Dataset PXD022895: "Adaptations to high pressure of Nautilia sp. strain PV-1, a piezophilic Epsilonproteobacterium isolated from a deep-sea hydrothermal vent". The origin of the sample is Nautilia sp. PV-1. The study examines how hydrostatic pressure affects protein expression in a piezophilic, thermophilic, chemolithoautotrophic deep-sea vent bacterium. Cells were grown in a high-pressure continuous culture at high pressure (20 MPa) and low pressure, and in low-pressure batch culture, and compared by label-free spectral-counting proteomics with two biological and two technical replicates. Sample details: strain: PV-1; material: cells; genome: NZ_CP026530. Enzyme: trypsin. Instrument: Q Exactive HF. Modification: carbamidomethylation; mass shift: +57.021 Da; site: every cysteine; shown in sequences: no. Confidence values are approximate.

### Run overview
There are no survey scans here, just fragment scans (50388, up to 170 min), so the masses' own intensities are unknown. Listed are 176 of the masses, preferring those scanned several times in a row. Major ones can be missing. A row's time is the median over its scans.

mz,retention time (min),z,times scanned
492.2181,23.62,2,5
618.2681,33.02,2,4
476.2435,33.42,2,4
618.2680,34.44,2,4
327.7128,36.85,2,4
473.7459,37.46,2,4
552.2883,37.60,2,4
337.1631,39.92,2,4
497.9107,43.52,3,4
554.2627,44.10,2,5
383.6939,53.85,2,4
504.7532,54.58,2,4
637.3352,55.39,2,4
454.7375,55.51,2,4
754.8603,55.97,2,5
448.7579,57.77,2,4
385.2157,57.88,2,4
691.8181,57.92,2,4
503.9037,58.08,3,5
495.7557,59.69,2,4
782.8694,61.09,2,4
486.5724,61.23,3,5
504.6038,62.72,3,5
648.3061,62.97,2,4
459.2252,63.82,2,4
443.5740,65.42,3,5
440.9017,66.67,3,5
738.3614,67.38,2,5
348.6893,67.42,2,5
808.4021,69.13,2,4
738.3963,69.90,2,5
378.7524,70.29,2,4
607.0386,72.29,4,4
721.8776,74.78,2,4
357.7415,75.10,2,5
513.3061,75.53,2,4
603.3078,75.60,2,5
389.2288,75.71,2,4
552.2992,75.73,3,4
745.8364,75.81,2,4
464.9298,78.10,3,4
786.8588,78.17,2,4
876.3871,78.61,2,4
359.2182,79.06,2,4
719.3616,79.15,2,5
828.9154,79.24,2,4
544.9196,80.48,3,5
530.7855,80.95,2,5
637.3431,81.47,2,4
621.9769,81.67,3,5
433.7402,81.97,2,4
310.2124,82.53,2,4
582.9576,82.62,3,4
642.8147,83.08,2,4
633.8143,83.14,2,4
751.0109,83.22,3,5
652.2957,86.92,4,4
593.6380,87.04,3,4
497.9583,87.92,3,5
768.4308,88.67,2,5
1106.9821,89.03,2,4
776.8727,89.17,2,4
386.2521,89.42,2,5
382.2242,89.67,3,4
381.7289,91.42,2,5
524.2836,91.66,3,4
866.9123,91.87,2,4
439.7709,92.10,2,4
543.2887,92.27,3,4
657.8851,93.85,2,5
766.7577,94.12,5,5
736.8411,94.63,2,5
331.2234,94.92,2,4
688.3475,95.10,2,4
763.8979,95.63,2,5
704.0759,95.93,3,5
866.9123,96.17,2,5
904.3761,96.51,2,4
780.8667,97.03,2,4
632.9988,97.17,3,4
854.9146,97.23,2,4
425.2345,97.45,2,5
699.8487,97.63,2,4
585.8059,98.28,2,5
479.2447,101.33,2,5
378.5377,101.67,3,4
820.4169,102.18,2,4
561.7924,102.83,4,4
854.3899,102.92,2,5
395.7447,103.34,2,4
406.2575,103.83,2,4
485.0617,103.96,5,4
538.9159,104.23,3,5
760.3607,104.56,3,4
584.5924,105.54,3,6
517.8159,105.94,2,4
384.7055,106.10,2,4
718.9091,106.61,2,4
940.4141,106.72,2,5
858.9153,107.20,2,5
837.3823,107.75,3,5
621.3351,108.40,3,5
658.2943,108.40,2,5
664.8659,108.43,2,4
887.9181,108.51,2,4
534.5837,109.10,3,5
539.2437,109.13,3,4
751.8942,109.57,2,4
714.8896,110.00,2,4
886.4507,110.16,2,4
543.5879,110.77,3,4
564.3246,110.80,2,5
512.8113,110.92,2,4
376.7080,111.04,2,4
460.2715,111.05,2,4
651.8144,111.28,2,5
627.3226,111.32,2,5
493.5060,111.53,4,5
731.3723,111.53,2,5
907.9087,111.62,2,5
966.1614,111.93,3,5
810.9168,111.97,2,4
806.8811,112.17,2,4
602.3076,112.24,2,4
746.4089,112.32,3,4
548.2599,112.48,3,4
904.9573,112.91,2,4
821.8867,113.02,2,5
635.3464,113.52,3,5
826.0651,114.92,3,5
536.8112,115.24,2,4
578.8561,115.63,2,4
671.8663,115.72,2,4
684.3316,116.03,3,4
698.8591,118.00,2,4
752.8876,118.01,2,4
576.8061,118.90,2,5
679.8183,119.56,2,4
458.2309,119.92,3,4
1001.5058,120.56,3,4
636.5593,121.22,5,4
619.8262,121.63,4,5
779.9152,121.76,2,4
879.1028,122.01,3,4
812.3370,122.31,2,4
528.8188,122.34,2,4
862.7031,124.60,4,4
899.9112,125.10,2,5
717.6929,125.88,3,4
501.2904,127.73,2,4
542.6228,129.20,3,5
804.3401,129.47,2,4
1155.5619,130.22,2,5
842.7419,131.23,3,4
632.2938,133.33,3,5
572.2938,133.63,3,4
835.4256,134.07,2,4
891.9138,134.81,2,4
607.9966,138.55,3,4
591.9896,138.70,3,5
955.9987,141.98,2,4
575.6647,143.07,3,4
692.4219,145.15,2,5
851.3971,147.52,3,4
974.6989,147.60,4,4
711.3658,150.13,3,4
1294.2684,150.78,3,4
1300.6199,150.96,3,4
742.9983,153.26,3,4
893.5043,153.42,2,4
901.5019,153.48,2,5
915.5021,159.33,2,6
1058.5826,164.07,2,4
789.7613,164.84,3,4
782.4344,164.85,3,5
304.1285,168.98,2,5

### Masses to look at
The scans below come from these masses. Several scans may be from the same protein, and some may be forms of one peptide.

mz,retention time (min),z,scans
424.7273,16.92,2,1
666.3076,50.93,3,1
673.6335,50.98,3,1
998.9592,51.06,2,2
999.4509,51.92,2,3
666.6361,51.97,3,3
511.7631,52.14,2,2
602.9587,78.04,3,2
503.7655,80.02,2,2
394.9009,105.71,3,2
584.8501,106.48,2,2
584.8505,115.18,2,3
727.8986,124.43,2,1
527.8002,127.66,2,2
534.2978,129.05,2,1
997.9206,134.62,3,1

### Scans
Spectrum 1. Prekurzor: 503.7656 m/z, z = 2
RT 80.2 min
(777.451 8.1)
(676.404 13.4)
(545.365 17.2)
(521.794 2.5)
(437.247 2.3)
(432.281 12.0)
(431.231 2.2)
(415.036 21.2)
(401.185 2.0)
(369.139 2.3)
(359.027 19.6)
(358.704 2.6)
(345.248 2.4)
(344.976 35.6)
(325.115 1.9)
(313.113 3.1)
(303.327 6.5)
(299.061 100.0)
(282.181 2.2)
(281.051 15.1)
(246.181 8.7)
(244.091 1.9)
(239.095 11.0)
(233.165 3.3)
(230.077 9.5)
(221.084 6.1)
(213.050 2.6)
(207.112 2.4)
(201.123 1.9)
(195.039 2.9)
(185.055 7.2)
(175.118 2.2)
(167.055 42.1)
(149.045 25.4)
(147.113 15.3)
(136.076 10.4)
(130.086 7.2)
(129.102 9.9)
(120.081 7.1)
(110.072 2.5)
Ranked matches:
  DNTMLSVVK (likely)
  DNTMISVVK (unlikely)
These differ only by I and L, which have the same mass.
Assignments (first sequence): 129.102 (y1-H2O+) | 130.086 (y1-NH3+) | 147.113 (y1+) | 213.050 (b2-NH3+) | 230.077 (b2+) | 246.181 (y2+) | 313.113 (b3-H2O+) | 345.248 (y3+) | 431.231 (internal MLSV) | 432.281 (y4+) | 437.247 (y8-H2O++) | 545.365 (y5+) | 676.404 (y6+) | 777.451 (y7+)

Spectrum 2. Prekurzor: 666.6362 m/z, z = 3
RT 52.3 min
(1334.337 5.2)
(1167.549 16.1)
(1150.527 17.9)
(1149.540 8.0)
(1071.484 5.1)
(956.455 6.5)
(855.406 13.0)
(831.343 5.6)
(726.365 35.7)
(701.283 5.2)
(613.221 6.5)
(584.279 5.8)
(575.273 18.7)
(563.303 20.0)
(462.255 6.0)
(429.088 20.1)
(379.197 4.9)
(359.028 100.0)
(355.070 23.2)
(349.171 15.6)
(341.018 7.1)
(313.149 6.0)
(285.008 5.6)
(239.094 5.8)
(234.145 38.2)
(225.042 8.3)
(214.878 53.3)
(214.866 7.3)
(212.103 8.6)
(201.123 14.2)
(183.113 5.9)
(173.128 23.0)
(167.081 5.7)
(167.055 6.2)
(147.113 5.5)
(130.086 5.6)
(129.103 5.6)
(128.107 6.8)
Ranked matches:
  VTTDQN(+0.98)GNPNTEYTIDSK (likely)
  VTTDQNGN(+0.98)PNTEYTIDSK (unlikely)
Assignments (first sequence): 129.103 (y1-H2O+) | 130.086 (y1-NH3+) | 147.113 (y1+) | 173.128 (a2+) | 183.113 (b2-H2O+) | 201.123 (b2+) | 212.103 (internal NP) | 234.145 (y2+) | 313.149 (internal PNT) | 349.171 (y3+) | 462.255 (y4+) | 563.303 (y5+) | 575.273 (y10-H2O++) | 584.279 (y10++) | 726.365 (y6+) | 831.343 (b8+) | 855.406 (y7+) | 956.455 (y8+) | 1149.540 (y10-H2O+) | 1150.527 (y10-NH3+) | 1167.549 (y10+)

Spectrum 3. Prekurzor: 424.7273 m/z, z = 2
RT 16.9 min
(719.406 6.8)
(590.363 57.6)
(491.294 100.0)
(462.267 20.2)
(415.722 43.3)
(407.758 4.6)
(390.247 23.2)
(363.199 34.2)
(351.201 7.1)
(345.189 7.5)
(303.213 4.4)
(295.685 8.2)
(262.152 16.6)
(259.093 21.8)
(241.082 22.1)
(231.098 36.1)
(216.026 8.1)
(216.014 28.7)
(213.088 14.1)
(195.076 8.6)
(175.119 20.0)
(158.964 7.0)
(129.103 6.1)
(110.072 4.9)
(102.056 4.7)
Ranked matches:
  EEVTSRK (confident)
Assignments: 102.056 (a1+) | 129.103 (y1-H2O+) | 231.098 (a2+) | 241.082 (b2-H2O+) | 259.093 (b2+) | 295.685 (y5++) | 303.213 (y2+) | 345.189 (internal TSR) | 351.201 (y6-H2O++) | 390.247 (y3+) | 415.722 (prec-H2O++) | 491.294 (y4+) | 590.363 (y5+) | 719.406 (y6+)

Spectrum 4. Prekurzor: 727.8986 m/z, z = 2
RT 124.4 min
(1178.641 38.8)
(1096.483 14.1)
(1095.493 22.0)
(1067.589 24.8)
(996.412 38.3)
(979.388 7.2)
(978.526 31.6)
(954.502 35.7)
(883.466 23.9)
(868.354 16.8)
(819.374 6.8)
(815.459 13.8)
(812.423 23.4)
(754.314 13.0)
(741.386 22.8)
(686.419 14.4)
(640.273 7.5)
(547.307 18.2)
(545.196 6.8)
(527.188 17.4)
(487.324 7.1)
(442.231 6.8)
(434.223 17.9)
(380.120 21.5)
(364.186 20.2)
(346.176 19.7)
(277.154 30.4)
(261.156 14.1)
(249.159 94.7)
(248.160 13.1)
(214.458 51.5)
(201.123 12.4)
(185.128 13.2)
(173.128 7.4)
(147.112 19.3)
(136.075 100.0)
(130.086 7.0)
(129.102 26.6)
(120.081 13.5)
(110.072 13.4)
Ranked matches:
  YISLYEAQLLNK (confident)
Assignments: 129.102 (y1-H2O+) | 130.086 (y1-NH3+) | 136.075 (imm Y) | 147.112 (y1+) | 173.128 (internal IS-CO) | 201.123 (internal IS) | 249.159 (a2+) | 261.156 (y2+) | 277.154 (b2+) | 346.176 (b3-H2O+) | 364.186 (b3+) | 442.231 (internal EAQL) | 487.324 (y4+) | 686.419 (y6+) | 815.459 (y7+) | 978.526 (y8+) | 1178.641 (y10+)

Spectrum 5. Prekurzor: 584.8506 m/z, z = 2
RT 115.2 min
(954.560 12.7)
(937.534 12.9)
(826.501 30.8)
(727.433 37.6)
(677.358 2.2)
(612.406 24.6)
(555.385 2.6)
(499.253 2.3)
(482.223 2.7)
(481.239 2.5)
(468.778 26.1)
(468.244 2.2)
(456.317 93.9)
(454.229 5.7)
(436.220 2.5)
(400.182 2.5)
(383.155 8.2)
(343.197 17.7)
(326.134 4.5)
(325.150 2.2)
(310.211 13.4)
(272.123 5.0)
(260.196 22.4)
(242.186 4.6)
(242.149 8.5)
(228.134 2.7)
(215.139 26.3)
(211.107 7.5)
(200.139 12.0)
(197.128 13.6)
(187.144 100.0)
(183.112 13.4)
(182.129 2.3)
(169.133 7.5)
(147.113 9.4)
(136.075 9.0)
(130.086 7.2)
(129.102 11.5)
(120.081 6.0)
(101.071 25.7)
Ranked matches:
  TLQVN(+0.98)GVPVLK (confident)
Assignments: 101.071 (imm Q) | 129.102 (y1-H2O+) | 130.086 (y1-NH3+) | 147.113 (y1+) | 187.144 (a2+) | 197.128 (b2-H2O+) | 200.139 (internal QV-CO) | 215.139 (b2+) | 228.134 (internal QV) | 242.149 (internal LQ) | 242.186 (y2-H2O+) | 260.196 (y2+) | 272.123 (internal VN(+0.98)G) | 310.211 (internal PVL) | 343.197 (b3+) | 400.182 (internal QVN(+0.98)G) | 456.317 (y4+) | 555.385 (y5+) | 612.406 (y6+) | 727.433 (y7+) | 826.501 (y8+) | 937.534 (y9-NH3+) | 954.560 (y9+)

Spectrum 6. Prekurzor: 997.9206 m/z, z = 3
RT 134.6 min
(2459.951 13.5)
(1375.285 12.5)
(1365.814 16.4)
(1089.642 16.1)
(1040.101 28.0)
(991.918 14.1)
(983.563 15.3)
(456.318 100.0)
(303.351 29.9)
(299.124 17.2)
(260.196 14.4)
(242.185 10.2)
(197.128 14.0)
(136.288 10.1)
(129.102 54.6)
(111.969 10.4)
Ranked matches:
  LKDNQTLVLGGLITNDKTLQVNGVPVLK via the M+1 peak (probable)
Assignments: 129.102 (y1-H2O+) | 197.128 (internal VP) | 242.185 (b2+) | 260.196 (y2+) | 456.318 (y4+) | 983.563 (y19++) | 991.918 (prec-NH3+++) | 1040.101 (y20++) | 1089.642 (y21++) | 1365.814 (b13+) | 1375.285 (y26++)

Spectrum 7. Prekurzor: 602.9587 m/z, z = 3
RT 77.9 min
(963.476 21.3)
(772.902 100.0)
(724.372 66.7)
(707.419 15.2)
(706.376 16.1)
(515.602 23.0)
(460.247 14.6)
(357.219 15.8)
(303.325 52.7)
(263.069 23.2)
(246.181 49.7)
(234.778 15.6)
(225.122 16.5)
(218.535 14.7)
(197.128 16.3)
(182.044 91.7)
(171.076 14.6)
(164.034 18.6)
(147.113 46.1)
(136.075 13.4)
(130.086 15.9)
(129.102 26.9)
Ranked matches:
  DM(+15.99)PPDTKDNTMLSVVK (probable)
Assignments: 129.102 (y1-H2O+) | 130.086 (y1-NH3+) | 147.113 (y1+) | 246.181 (y2+) | 263.069 (b2+) | 515.602 (y14+++) | 724.372 (y13++) | 772.902 (y14++)

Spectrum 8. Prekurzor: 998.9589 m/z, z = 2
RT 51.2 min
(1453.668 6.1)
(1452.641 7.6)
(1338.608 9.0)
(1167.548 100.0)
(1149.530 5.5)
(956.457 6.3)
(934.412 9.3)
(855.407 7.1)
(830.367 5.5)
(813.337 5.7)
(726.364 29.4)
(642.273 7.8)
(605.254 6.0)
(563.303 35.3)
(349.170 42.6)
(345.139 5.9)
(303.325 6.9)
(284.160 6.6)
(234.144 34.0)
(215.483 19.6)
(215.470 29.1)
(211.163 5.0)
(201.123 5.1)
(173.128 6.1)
Ranked matches:
  VTTDQNGNPNTEYTIDSK (confident)
Assignments: 173.128 (a2+) | 201.123 (b2+) | 234.144 (y2+) | 284.160 (b3-H2O+) | 345.139 (internal TDQ) | 349.170 (y3+) | 563.303 (y5+) | 605.254 (internal PNTEY) | 642.273 (b6-NH3+) | 726.364 (y6+) | 813.337 (b8-NH3+) | 830.367 (b8+) | 855.407 (y7+) | 956.457 (y8+) | 1149.530 (y10-H2O+) | 1167.548 (y10+) | 1338.608 (y12+) | 1452.641 (y13+)

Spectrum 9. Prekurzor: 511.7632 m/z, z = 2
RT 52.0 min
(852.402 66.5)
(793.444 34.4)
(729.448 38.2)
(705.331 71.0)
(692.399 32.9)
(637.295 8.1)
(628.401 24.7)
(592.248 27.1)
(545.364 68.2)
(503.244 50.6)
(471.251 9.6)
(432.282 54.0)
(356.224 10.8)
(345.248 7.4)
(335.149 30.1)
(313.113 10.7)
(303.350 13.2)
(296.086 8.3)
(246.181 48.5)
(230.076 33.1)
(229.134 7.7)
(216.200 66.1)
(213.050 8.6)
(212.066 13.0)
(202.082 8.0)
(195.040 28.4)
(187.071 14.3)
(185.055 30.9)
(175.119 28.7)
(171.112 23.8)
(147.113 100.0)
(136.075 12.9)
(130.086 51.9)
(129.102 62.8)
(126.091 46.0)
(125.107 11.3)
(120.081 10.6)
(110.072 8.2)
Ranked matches:
  DNTM(+15.99)LSVVK (likely)
  DNTM(+15.99)ISVVK (unlikely)
These differ only by I and L, which have the same mass.
Assignments (first sequence): 129.102 (y1-H2O+) | 130.086 (y1-NH3+) | 147.113 (y1+) | 202.082 (a2+) | 212.066 (b2-H2O+) | 213.050 (b2-NH3+) | 230.076 (b2+) | 246.181 (y2+) | 313.113 (b3-H2O+) | 345.248 (y3+) | 432.282 (y4+) | 503.244 (prec-NH3++) | 545.364 (y5+) | 628.401 (y6-CH4SO+) | 692.399 (y6+) | 729.448 (y7-CH4SO+) | 793.444 (y7+)

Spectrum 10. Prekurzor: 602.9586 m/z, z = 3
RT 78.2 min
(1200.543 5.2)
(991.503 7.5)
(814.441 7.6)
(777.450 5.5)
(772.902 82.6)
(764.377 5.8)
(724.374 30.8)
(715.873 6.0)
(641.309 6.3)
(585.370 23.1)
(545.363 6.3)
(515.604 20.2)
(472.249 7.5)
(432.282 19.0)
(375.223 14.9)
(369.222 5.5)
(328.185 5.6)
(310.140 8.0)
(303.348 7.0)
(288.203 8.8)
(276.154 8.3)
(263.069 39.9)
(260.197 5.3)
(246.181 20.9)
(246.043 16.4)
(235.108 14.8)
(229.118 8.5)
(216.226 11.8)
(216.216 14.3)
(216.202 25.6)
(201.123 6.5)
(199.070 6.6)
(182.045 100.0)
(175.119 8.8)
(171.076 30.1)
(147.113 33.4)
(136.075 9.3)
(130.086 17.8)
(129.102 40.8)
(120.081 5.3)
Same precursor as scan 7 and at about the same time. The peaks in common include scan 7's b2+, y1+, y2+, y13++, y14++ and y14+++.
Ranked matches:
  DM(+15.99)PPDTKDNTMLSVVK (probable)
Assignments: 129.102 (y1-H2O+) | 130.086 (y1-NH3+) | 147.113 (y1+) | 199.070 (b2-CH4SO+) | 246.181 (y2+) | 263.069 (b2+) | 310.140 (internal PPD) | 432.282 (y4+) | 515.604 (y14+++) | 545.363 (y5+) | 724.374 (y13++) | 772.902 (y14++) | 777.450 (y7+)

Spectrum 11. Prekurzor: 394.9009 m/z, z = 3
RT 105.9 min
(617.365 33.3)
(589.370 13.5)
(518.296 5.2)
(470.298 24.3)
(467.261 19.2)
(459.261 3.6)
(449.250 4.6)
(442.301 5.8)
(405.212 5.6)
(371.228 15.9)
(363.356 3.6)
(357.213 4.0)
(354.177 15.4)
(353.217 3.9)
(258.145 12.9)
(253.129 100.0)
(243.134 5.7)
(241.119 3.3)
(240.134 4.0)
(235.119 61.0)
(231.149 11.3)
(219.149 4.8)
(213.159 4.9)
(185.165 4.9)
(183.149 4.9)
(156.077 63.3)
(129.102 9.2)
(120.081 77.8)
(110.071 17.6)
Ranked matches:
  KELVFVITPH (confident)
Assignments: 110.071 (imm H) | 120.081 (imm F) | 156.077 (y1+) | 185.165 (internal LV-CO) | 213.159 (internal LV) | 235.119 (y2-H2O+) | 240.134 (b2-H2O+) | 241.119 (b2-NH3+) | 243.134 (internal EL) | 253.129 (y2+) | 258.145 (b2+) | 353.217 (b3-H2O+) | 354.177 (y3+) | 371.228 (b3+) | 442.301 (a4+) | 449.250 (y4-H2O+) | 467.261 (y4+) | 470.298 (b4+) | 589.370 (a5+) | 617.365 (b5+)

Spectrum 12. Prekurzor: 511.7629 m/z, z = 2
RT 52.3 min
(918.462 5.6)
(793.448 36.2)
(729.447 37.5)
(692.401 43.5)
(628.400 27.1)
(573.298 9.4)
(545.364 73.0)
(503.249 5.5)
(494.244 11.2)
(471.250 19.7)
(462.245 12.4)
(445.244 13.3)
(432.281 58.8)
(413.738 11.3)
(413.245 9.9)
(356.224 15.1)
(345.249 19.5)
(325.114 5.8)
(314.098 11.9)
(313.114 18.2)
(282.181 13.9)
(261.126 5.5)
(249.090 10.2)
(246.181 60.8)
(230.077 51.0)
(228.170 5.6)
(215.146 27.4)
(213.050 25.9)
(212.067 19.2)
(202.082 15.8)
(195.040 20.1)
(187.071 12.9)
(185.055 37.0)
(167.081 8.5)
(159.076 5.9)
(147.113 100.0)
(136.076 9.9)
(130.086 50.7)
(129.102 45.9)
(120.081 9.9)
Compared with scan 10, this peptide measures about 784.34 Da lighter. Recurring here: that scan's y1+, y2+, y4+ and y5+.
Ranked matches:
  DNTM(+15.99)LSVVK (likely)
  DNTM(+15.99)ISVVK (unlikely)
These differ only by I and L, which have the same mass.
Assignments (first sequence): 129.102 (y1-H2O+) | 130.086 (y1-NH3+) | 147.113 (y1+) | 202.082 (a2+) | 212.067 (b2-H2O+) | 213.050 (b2-NH3+) | 228.170 (y2-H2O+) | 230.077 (b2+) | 246.181 (y2+) | 249.090 (internal TM(+15.99)) | 261.126 (internal M(+15.99)L) | 313.114 (b3-H2O+) | 314.098 (b3-NH3+) | 345.249 (y3+) | 432.281 (y4+) | 445.244 (y8-H2O++) | 503.249 (prec-NH3++) | 545.364 (y5+) | 628.400 (y6-CH4SO+) | 692.401 (y6+) | 729.447 (y7-CH4SO+) | 793.448 (y7+)

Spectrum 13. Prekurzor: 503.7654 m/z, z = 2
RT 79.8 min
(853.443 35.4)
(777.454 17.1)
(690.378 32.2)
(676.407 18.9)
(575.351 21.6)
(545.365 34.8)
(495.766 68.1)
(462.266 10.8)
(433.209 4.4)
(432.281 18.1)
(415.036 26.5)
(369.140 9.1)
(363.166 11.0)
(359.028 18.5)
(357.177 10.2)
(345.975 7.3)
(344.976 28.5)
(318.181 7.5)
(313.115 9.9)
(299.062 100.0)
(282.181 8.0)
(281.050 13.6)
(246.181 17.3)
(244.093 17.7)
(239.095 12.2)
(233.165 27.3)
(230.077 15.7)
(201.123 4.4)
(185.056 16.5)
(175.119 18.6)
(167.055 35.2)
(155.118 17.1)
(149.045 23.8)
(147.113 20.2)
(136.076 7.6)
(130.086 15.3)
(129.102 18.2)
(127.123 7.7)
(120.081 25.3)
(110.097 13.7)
Against scan 10, the neutral mass is about 800.34 Da lighter. Recurring here: that scan's y1+, y2+, y4+, y5+ and y7+.
Ranked matches:
  DNTMLSVVK (likely)
  DNTMISVVK (unlikely)
These differ only by I and L, which have the same mass.
Assignments (first sequence): 129.102 (y1-H2O+) | 130.086 (y1-NH3+) | 147.113 (y1+) | 230.077 (b2+) | 246.181 (y2+) | 313.115 (b3-H2O+) | 432.281 (y4+) | 433.209 (internal TMLS) | 545.365 (y5+) | 676.407 (y6+) | 777.454 (y7+)

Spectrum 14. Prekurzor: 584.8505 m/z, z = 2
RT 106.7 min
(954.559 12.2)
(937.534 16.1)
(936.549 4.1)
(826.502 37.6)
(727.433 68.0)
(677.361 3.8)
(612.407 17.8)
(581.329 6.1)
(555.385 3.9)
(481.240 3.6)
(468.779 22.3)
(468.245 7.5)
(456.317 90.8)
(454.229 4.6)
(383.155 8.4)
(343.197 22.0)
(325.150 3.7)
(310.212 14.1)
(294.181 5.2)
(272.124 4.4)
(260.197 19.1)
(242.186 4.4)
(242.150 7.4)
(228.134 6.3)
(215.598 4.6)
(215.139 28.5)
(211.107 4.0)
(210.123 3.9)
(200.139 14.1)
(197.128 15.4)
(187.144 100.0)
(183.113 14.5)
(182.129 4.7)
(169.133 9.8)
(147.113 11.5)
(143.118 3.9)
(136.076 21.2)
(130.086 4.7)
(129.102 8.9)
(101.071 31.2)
Same precursor as scan 5, but 9 min earlier. The peaks in common include scan 5's y1+, y2+, y4+, y5+, y6+, y7+, y8+ and y9+.
Ranked matches:
  TLQVN(+0.98)GVPVLK (confident)
Assignments: 101.071 (imm Q) | 129.102 (y1-H2O+) | 130.086 (y1-NH3+) | 147.113 (y1+) | 187.144 (a2+) | 197.128 (b2-H2O+) | 200.139 (internal QV-CO) | 215.139 (b2+) | 228.134 (internal QV) | 242.150 (internal LQ) | 242.186 (y2-H2O+) | 260.197 (y2+) | 272.124 (internal VN(+0.98)G) | 310.212 (internal PVL) | 343.197 (b3+) | 456.317 (y4+) | 555.385 (y5+) | 612.407 (y6+) | 727.433 (y7+) | 826.502 (y8+) | 937.534 (y9-NH3+) | 954.559 (y9+)

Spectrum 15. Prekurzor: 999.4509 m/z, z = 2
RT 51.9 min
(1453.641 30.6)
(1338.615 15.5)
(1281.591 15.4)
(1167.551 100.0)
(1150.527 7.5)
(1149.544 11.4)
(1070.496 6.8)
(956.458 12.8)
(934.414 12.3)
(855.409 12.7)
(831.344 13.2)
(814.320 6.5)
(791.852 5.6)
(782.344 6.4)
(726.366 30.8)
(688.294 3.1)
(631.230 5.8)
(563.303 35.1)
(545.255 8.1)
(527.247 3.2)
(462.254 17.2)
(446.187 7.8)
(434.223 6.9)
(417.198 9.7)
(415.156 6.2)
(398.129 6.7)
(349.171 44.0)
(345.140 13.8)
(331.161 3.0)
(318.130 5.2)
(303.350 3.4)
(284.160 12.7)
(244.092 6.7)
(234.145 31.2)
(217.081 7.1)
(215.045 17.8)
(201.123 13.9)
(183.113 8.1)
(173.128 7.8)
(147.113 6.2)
Relative to scan 8, this peptide measures about 0.98 Da heavier. Recurring here: scan 8's y2+, y3+, y5+, y6+, y7+, y8+, y10+ and y12+. Shifted by that mass: scan 8's b8+ to 831.344, y13+ to 1453.641.
Ranked matches:
  VTTDQN(+0.98)GNPNTEYTIDSK (confident)
Assignments: 147.113 (y1+) | 173.128 (a2+) | 183.113 (b2-H2O+) | 201.123 (b2+) | 217.081 (internal TD) | 234.145 (y2+) | 244.092 (internal DQ) | 284.160 (b3-H2O+) | 318.130 (internal TTD) | 331.161 (y3-H2O+) | 345.140 (internal TDQ) | 349.171 (y3+) | 415.156 (internal QN(+0.98)GN) | 417.198 (b4+) | 446.187 (internal TTDQ) | 462.254 (y4+) | 527.247 (b5-H2O+) | 545.255 (b5+) | 563.303 (y5+) | 726.366 (y6+) | 782.344 (y14-H2O++) | 814.320 (b8-NH3+) | 831.344 (b8+) | 855.409 (y7+) | 956.458 (y8+) | 1070.496 (y9+) | 1149.544 (y10-H2O+) | 1150.527 (y10-NH3+) | 1167.551 (y10+) | 1281.591 (y11+) | 1338.615 (y12+) | 1453.641 (y13+)

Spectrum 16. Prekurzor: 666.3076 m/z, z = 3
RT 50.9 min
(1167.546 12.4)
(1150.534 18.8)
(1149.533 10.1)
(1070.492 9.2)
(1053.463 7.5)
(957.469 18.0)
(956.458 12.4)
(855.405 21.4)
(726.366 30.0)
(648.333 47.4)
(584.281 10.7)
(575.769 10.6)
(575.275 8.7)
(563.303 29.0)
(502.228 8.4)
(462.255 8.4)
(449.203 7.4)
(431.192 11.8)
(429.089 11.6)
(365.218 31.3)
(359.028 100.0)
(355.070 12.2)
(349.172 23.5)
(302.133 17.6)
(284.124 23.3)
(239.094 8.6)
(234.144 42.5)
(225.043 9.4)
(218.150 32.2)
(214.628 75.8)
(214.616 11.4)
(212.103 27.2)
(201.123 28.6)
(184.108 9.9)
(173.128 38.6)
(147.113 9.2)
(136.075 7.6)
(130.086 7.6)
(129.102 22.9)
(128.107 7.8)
Same neutral mass as scan 8, in a different charge state and at about the same time. Shared peaks include scan 8's b2+, y2+, y3+, y5+, y6+, y7+, y8+ and y10+.
Ranked matches:
  VTTDQNGNPNTEYTIDSK (confident)
Assignments: 129.102 (y1-H2O+) | 130.086 (y1-NH3+) | 136.075 (imm Y) | 147.113 (y1+) | 173.128 (a2+) | 184.108 (internal NP-CO) | 201.123 (b2+) | 212.103 (internal NP) | 234.144 (y2+) | 349.172 (y3+) | 462.255 (y4+) | 563.303 (y5+) | 575.275 (y10-H2O++) | 575.769 (y10-NH3++) | 584.281 (y10++) | 726.366 (y6+) | 855.405 (y7+) | 956.458 (y8+) | 1053.463 (y9-NH3+) | 1070.492 (y9+) | 1149.533 (y10-H2O+) | 1150.534 (y10-NH3+) | 1167.546 (y10+)

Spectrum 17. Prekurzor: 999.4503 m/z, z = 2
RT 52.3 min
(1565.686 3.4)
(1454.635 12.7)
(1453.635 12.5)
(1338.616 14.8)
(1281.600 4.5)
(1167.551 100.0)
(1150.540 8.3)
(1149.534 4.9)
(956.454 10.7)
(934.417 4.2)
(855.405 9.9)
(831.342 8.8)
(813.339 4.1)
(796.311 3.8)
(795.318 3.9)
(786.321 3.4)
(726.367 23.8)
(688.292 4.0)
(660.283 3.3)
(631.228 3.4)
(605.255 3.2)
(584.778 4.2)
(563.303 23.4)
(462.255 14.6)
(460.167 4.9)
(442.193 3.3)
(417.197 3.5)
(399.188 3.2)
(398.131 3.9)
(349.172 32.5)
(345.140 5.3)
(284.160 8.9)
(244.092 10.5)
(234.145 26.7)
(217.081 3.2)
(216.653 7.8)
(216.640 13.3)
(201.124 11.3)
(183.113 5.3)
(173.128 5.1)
Same precursor as scan 15 and at about the same time. Shared peaks include that scan's y5+, y6+, y7+, y8+, y10+, y11+, y12+ and y13+.
Ranked matches:
  VTTDQN(+0.98)GNPNTEYTIDSK (confident)
Assignments: 173.128 (a2+) | 183.113 (b2-H2O+) | 201.124 (b2+) | 217.081 (internal TD) | 234.145 (y2+) | 244.092 (internal DQ) | 284.160 (b3-H2O+) | 345.140 (internal TDQ) | 349.172 (y3+) | 399.188 (b4-H2O+) | 417.197 (b4+) | 442.193 (internal PNTE) | 460.167 (internal TDQN(+0.98)) | 462.255 (y4+) | 563.303 (y5+) | 605.255 (internal PNTEY) | 660.283 (b6+) | 726.367 (y6+) | 813.339 (b8-H2O+) | 831.342 (b8+) | 855.405 (y7+) | 956.454 (y8+) | 1149.534 (y10-H2O+) | 1167.551 (y10+) | 1281.600 (y11+) | 1338.616 (y12+) | 1453.635 (y13+) | 1454.635 (y13+ M+1)

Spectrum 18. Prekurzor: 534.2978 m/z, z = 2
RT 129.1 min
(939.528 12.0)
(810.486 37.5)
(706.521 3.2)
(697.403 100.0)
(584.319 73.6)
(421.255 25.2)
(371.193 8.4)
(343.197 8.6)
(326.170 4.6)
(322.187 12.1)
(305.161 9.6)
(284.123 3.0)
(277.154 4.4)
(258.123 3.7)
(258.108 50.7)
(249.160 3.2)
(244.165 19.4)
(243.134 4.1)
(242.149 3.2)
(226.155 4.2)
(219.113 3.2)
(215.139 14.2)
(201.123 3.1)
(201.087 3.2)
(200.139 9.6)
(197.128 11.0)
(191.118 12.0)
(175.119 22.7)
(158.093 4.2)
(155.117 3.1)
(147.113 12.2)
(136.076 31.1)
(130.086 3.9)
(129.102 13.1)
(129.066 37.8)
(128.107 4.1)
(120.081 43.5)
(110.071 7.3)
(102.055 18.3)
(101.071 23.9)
Ranked matches:
  GAEILYVFR (confident)
Assignments: 101.071 (a2+) | 102.055 (imm E) | 120.081 (imm F) | 129.066 (b2+) | 136.076 (imm Y) | 158.093 (y1-NH3+) | 175.119 (y1+) | 201.087 (internal AE) | 215.139 (internal EI-CO) | 243.134 (internal EI) | 249.160 (internal LY-CO) | 258.108 (b3+) | 277.154 (internal LY) | 305.161 (y2-NH3+) | 322.187 (y2+) | 343.197 (a4+) | 371.193 (b4+) | 421.255 (y3+) | 584.319 (y4+) | 697.403 (y5+) | 810.486 (y6+) | 939.528 (y7+)

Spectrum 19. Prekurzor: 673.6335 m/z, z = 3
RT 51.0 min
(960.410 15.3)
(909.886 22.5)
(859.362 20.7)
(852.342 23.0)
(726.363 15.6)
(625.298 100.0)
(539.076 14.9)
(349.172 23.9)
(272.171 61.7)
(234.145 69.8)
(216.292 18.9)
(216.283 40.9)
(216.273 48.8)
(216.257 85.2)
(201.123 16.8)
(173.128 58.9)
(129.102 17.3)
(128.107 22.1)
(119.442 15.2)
Ranked matches:
  VTTDQNGNPNTEYTIDSK with a sodium ion in place of a proton (+21.982 Da); the site is not settled (possible)
Assignments: 129.102 (y1-H2O+) | 173.128 (a2+) | 201.123 (b2+) | 234.145 (y2+) | 349.172 (y3+) | 726.363 (y6+) | 852.342 (b8+) | 859.362 (y15++) | 909.886 (y16++) | 960.410 (y17++)

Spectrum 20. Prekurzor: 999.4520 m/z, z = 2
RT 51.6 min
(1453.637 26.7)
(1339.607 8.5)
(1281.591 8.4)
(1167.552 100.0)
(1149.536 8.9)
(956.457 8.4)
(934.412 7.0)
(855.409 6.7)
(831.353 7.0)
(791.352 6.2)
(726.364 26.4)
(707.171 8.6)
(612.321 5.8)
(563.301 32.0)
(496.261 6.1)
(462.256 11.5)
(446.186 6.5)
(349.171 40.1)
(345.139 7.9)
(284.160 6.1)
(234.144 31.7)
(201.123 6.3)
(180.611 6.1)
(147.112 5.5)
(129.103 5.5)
The same precursor as scan 15 and at about the same time. The peaks in common include scan 15's y4+, y5+, y6+, y7+, y8+, y10+, y11+ and y13+.
Ranked matches:
  VTTDQN(+0.98)GNPNTEYTIDSK (likely)
  VTTDQNGN(+0.98)PNTEYTIDSK (unlikely)
The fragments leave the site open.
Assignments (first sequence): 129.103 (y1-H2O+) | 147.112 (y1+) | 201.123 (b2+) | 234.144 (y2+) | 284.160 (b3-H2O+) | 345.139 (internal TDQ) | 349.171 (y3+) | 446.186 (internal TTDQ) | 462.256 (y4+) | 563.301 (y5+) | 726.364 (y6+) | 791.352 (y14++) | 831.353 (b8+) | 855.409 (y7+) | 956.457 (y8+) | 1149.536 (y10-H2O+) | 1167.552 (y10+) | 1281.591 (y11+) | 1453.637 (y13+)

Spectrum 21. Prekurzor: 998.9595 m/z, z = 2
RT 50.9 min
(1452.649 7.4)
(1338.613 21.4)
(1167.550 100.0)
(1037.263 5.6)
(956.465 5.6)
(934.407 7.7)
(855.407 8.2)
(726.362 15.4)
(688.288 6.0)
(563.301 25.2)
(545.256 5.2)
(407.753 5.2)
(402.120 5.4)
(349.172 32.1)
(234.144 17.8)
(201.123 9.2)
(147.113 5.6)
Same precursor as scan 8 and at about the same time. Recurring here: that scan's y3+, y5+, y6+, y7+, y8+, y10+, y12+ and y13+.
Ranked matches:
  VTTDQNGNPNTEYTIDSK (confident)
Assignments: 147.113 (y1+) | 201.123 (b2+) | 234.144 (y2+) | 349.172 (y3+) | 545.256 (b5+) | 563.301 (y5+) | 726.362 (y6+) | 855.407 (y7+) | 956.465 (y8+) | 1167.550 (y10+) | 1338.613 (y12+) | 1452.649 (y13+)

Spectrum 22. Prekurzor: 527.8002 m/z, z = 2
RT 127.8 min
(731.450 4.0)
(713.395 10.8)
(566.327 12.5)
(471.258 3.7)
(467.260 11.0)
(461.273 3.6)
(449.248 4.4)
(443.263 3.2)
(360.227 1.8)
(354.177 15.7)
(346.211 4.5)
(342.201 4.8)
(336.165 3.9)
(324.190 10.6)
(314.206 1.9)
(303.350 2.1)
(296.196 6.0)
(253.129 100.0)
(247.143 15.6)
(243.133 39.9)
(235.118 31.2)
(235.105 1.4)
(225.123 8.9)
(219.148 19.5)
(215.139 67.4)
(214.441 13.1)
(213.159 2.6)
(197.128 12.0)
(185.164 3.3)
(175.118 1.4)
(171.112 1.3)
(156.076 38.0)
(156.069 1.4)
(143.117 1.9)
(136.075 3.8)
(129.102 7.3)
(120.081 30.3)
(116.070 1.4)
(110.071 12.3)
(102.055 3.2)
Relative to scan 11, this peptide measures about 128.10 Da lighter. The peaks in common include that scan's y1+, y2+, y3+ and y4+. Moved by the same mass: that scan's b3+ to 243.133 (b2+ here), b4+ to 342.201 (b3+ here).
Ranked matches:
  ELVFVITPH (confident)
Assignments: 102.055 (a1+) | 110.071 (imm H) | 120.081 (imm F) | 156.076 (y1+) | 185.164 (internal LV-CO) | 213.159 (internal LV) | 215.139 (a2+) | 219.148 (internal VF-CO) | 225.123 (b2-H2O+) | 235.118 (y2-H2O+) | 243.133 (b2+) | 247.143 (internal VF) | 253.129 (y2+) | 314.206 (a3+) | 324.190 (b3-H2O+) | 336.165 (y3-H2O+) | 342.201 (b3+) | 346.211 (internal VFV) | 354.177 (y3+) | 360.227 (internal LVF) | 449.248 (y4-H2O+) | 461.273 (internal FVIT) | 467.260 (y4+) | 471.258 (b4-H2O+) | 566.327 (y5+) | 713.395 (y6+)

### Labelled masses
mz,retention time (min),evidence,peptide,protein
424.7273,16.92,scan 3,EEVTSRK,General secretory pathway protein D (B9L5L8)
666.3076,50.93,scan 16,VTTDQNGNPNTEYTIDSK,General secretory pathway protein D (B9L5L8)
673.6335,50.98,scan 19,VTTDQNGNPNTEYTIDSK with a sodium ion in place of a proton (+21.982 Da) (unlocalised) (only a guess),"General secretory pathway protein D (B9L5L8), if the peptide is right"
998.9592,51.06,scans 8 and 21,VTTDQNGNPNTEYTIDSK,General secretory pathway protein D (B9L5L8)
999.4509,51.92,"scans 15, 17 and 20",VTTDQN(+0.98)GNPNTEYTIDSK,General secretory pathway protein D (B9L5L8)
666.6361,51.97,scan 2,VTTDQN(+0.98)GNPNTEYTIDSK (uncertain),General secretory pathway protein D (B9L5L8)
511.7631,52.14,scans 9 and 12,DNTM(+15.99)LSVVK (I or L uncertain),General secretory pathway protein D (B9L5L8)
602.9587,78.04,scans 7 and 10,DM(+15.99)PPDTKDNTMLSVVK,General secretory pathway protein D (B9L5L8)
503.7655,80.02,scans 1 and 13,DNTMLSVVK (I or L uncertain),General secretory pathway protein D (B9L5L8)
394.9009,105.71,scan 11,KELVFVITPH,General secretory pathway protein D (B9L5L8)
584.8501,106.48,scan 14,TLQVN(+0.98)GVPVLK,General secretory pathway protein D (B9L5L8)
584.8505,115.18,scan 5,TLQVN(+0.98)GVPVLK,General secretory pathway protein D (B9L5L8)
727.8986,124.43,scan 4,YISLYEAQLLNK,Voltage-gated chloride channel (B9L7R0)
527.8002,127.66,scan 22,ELVFVITPH,General secretory pathway protein D (B9L5L8)
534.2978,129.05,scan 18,GAEILYVFR,Voltage-gated chloride channel (B9L7R0)
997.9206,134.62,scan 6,LKDNQTLVLGGLITNDKTLQVNGVPVLK via the M+1 peak,General secretory pathway protein D (B9L5L8)

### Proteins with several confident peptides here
- Scans 1, 2, 3, 5, 6, 7, 8, 9, 10, 11, 12, 13, 14, 15, 16, 17, 20, 21 and 22: 8 peptides of General secretory pathway protein D (NAMH_1263, B9L5L8, Nautilia profundicola). These scans cover residues 297-314, 355-398 and 411-426 of its 445 residues. Scan 19 may belong here too.
- Scans 4 and 18: 2 peptides of Voltage-gated chloride channel (NAMH_0245, B9L7R0, Nautilia profundicola). These scans cover residues 426-437 and 511-519 of its 573 residues.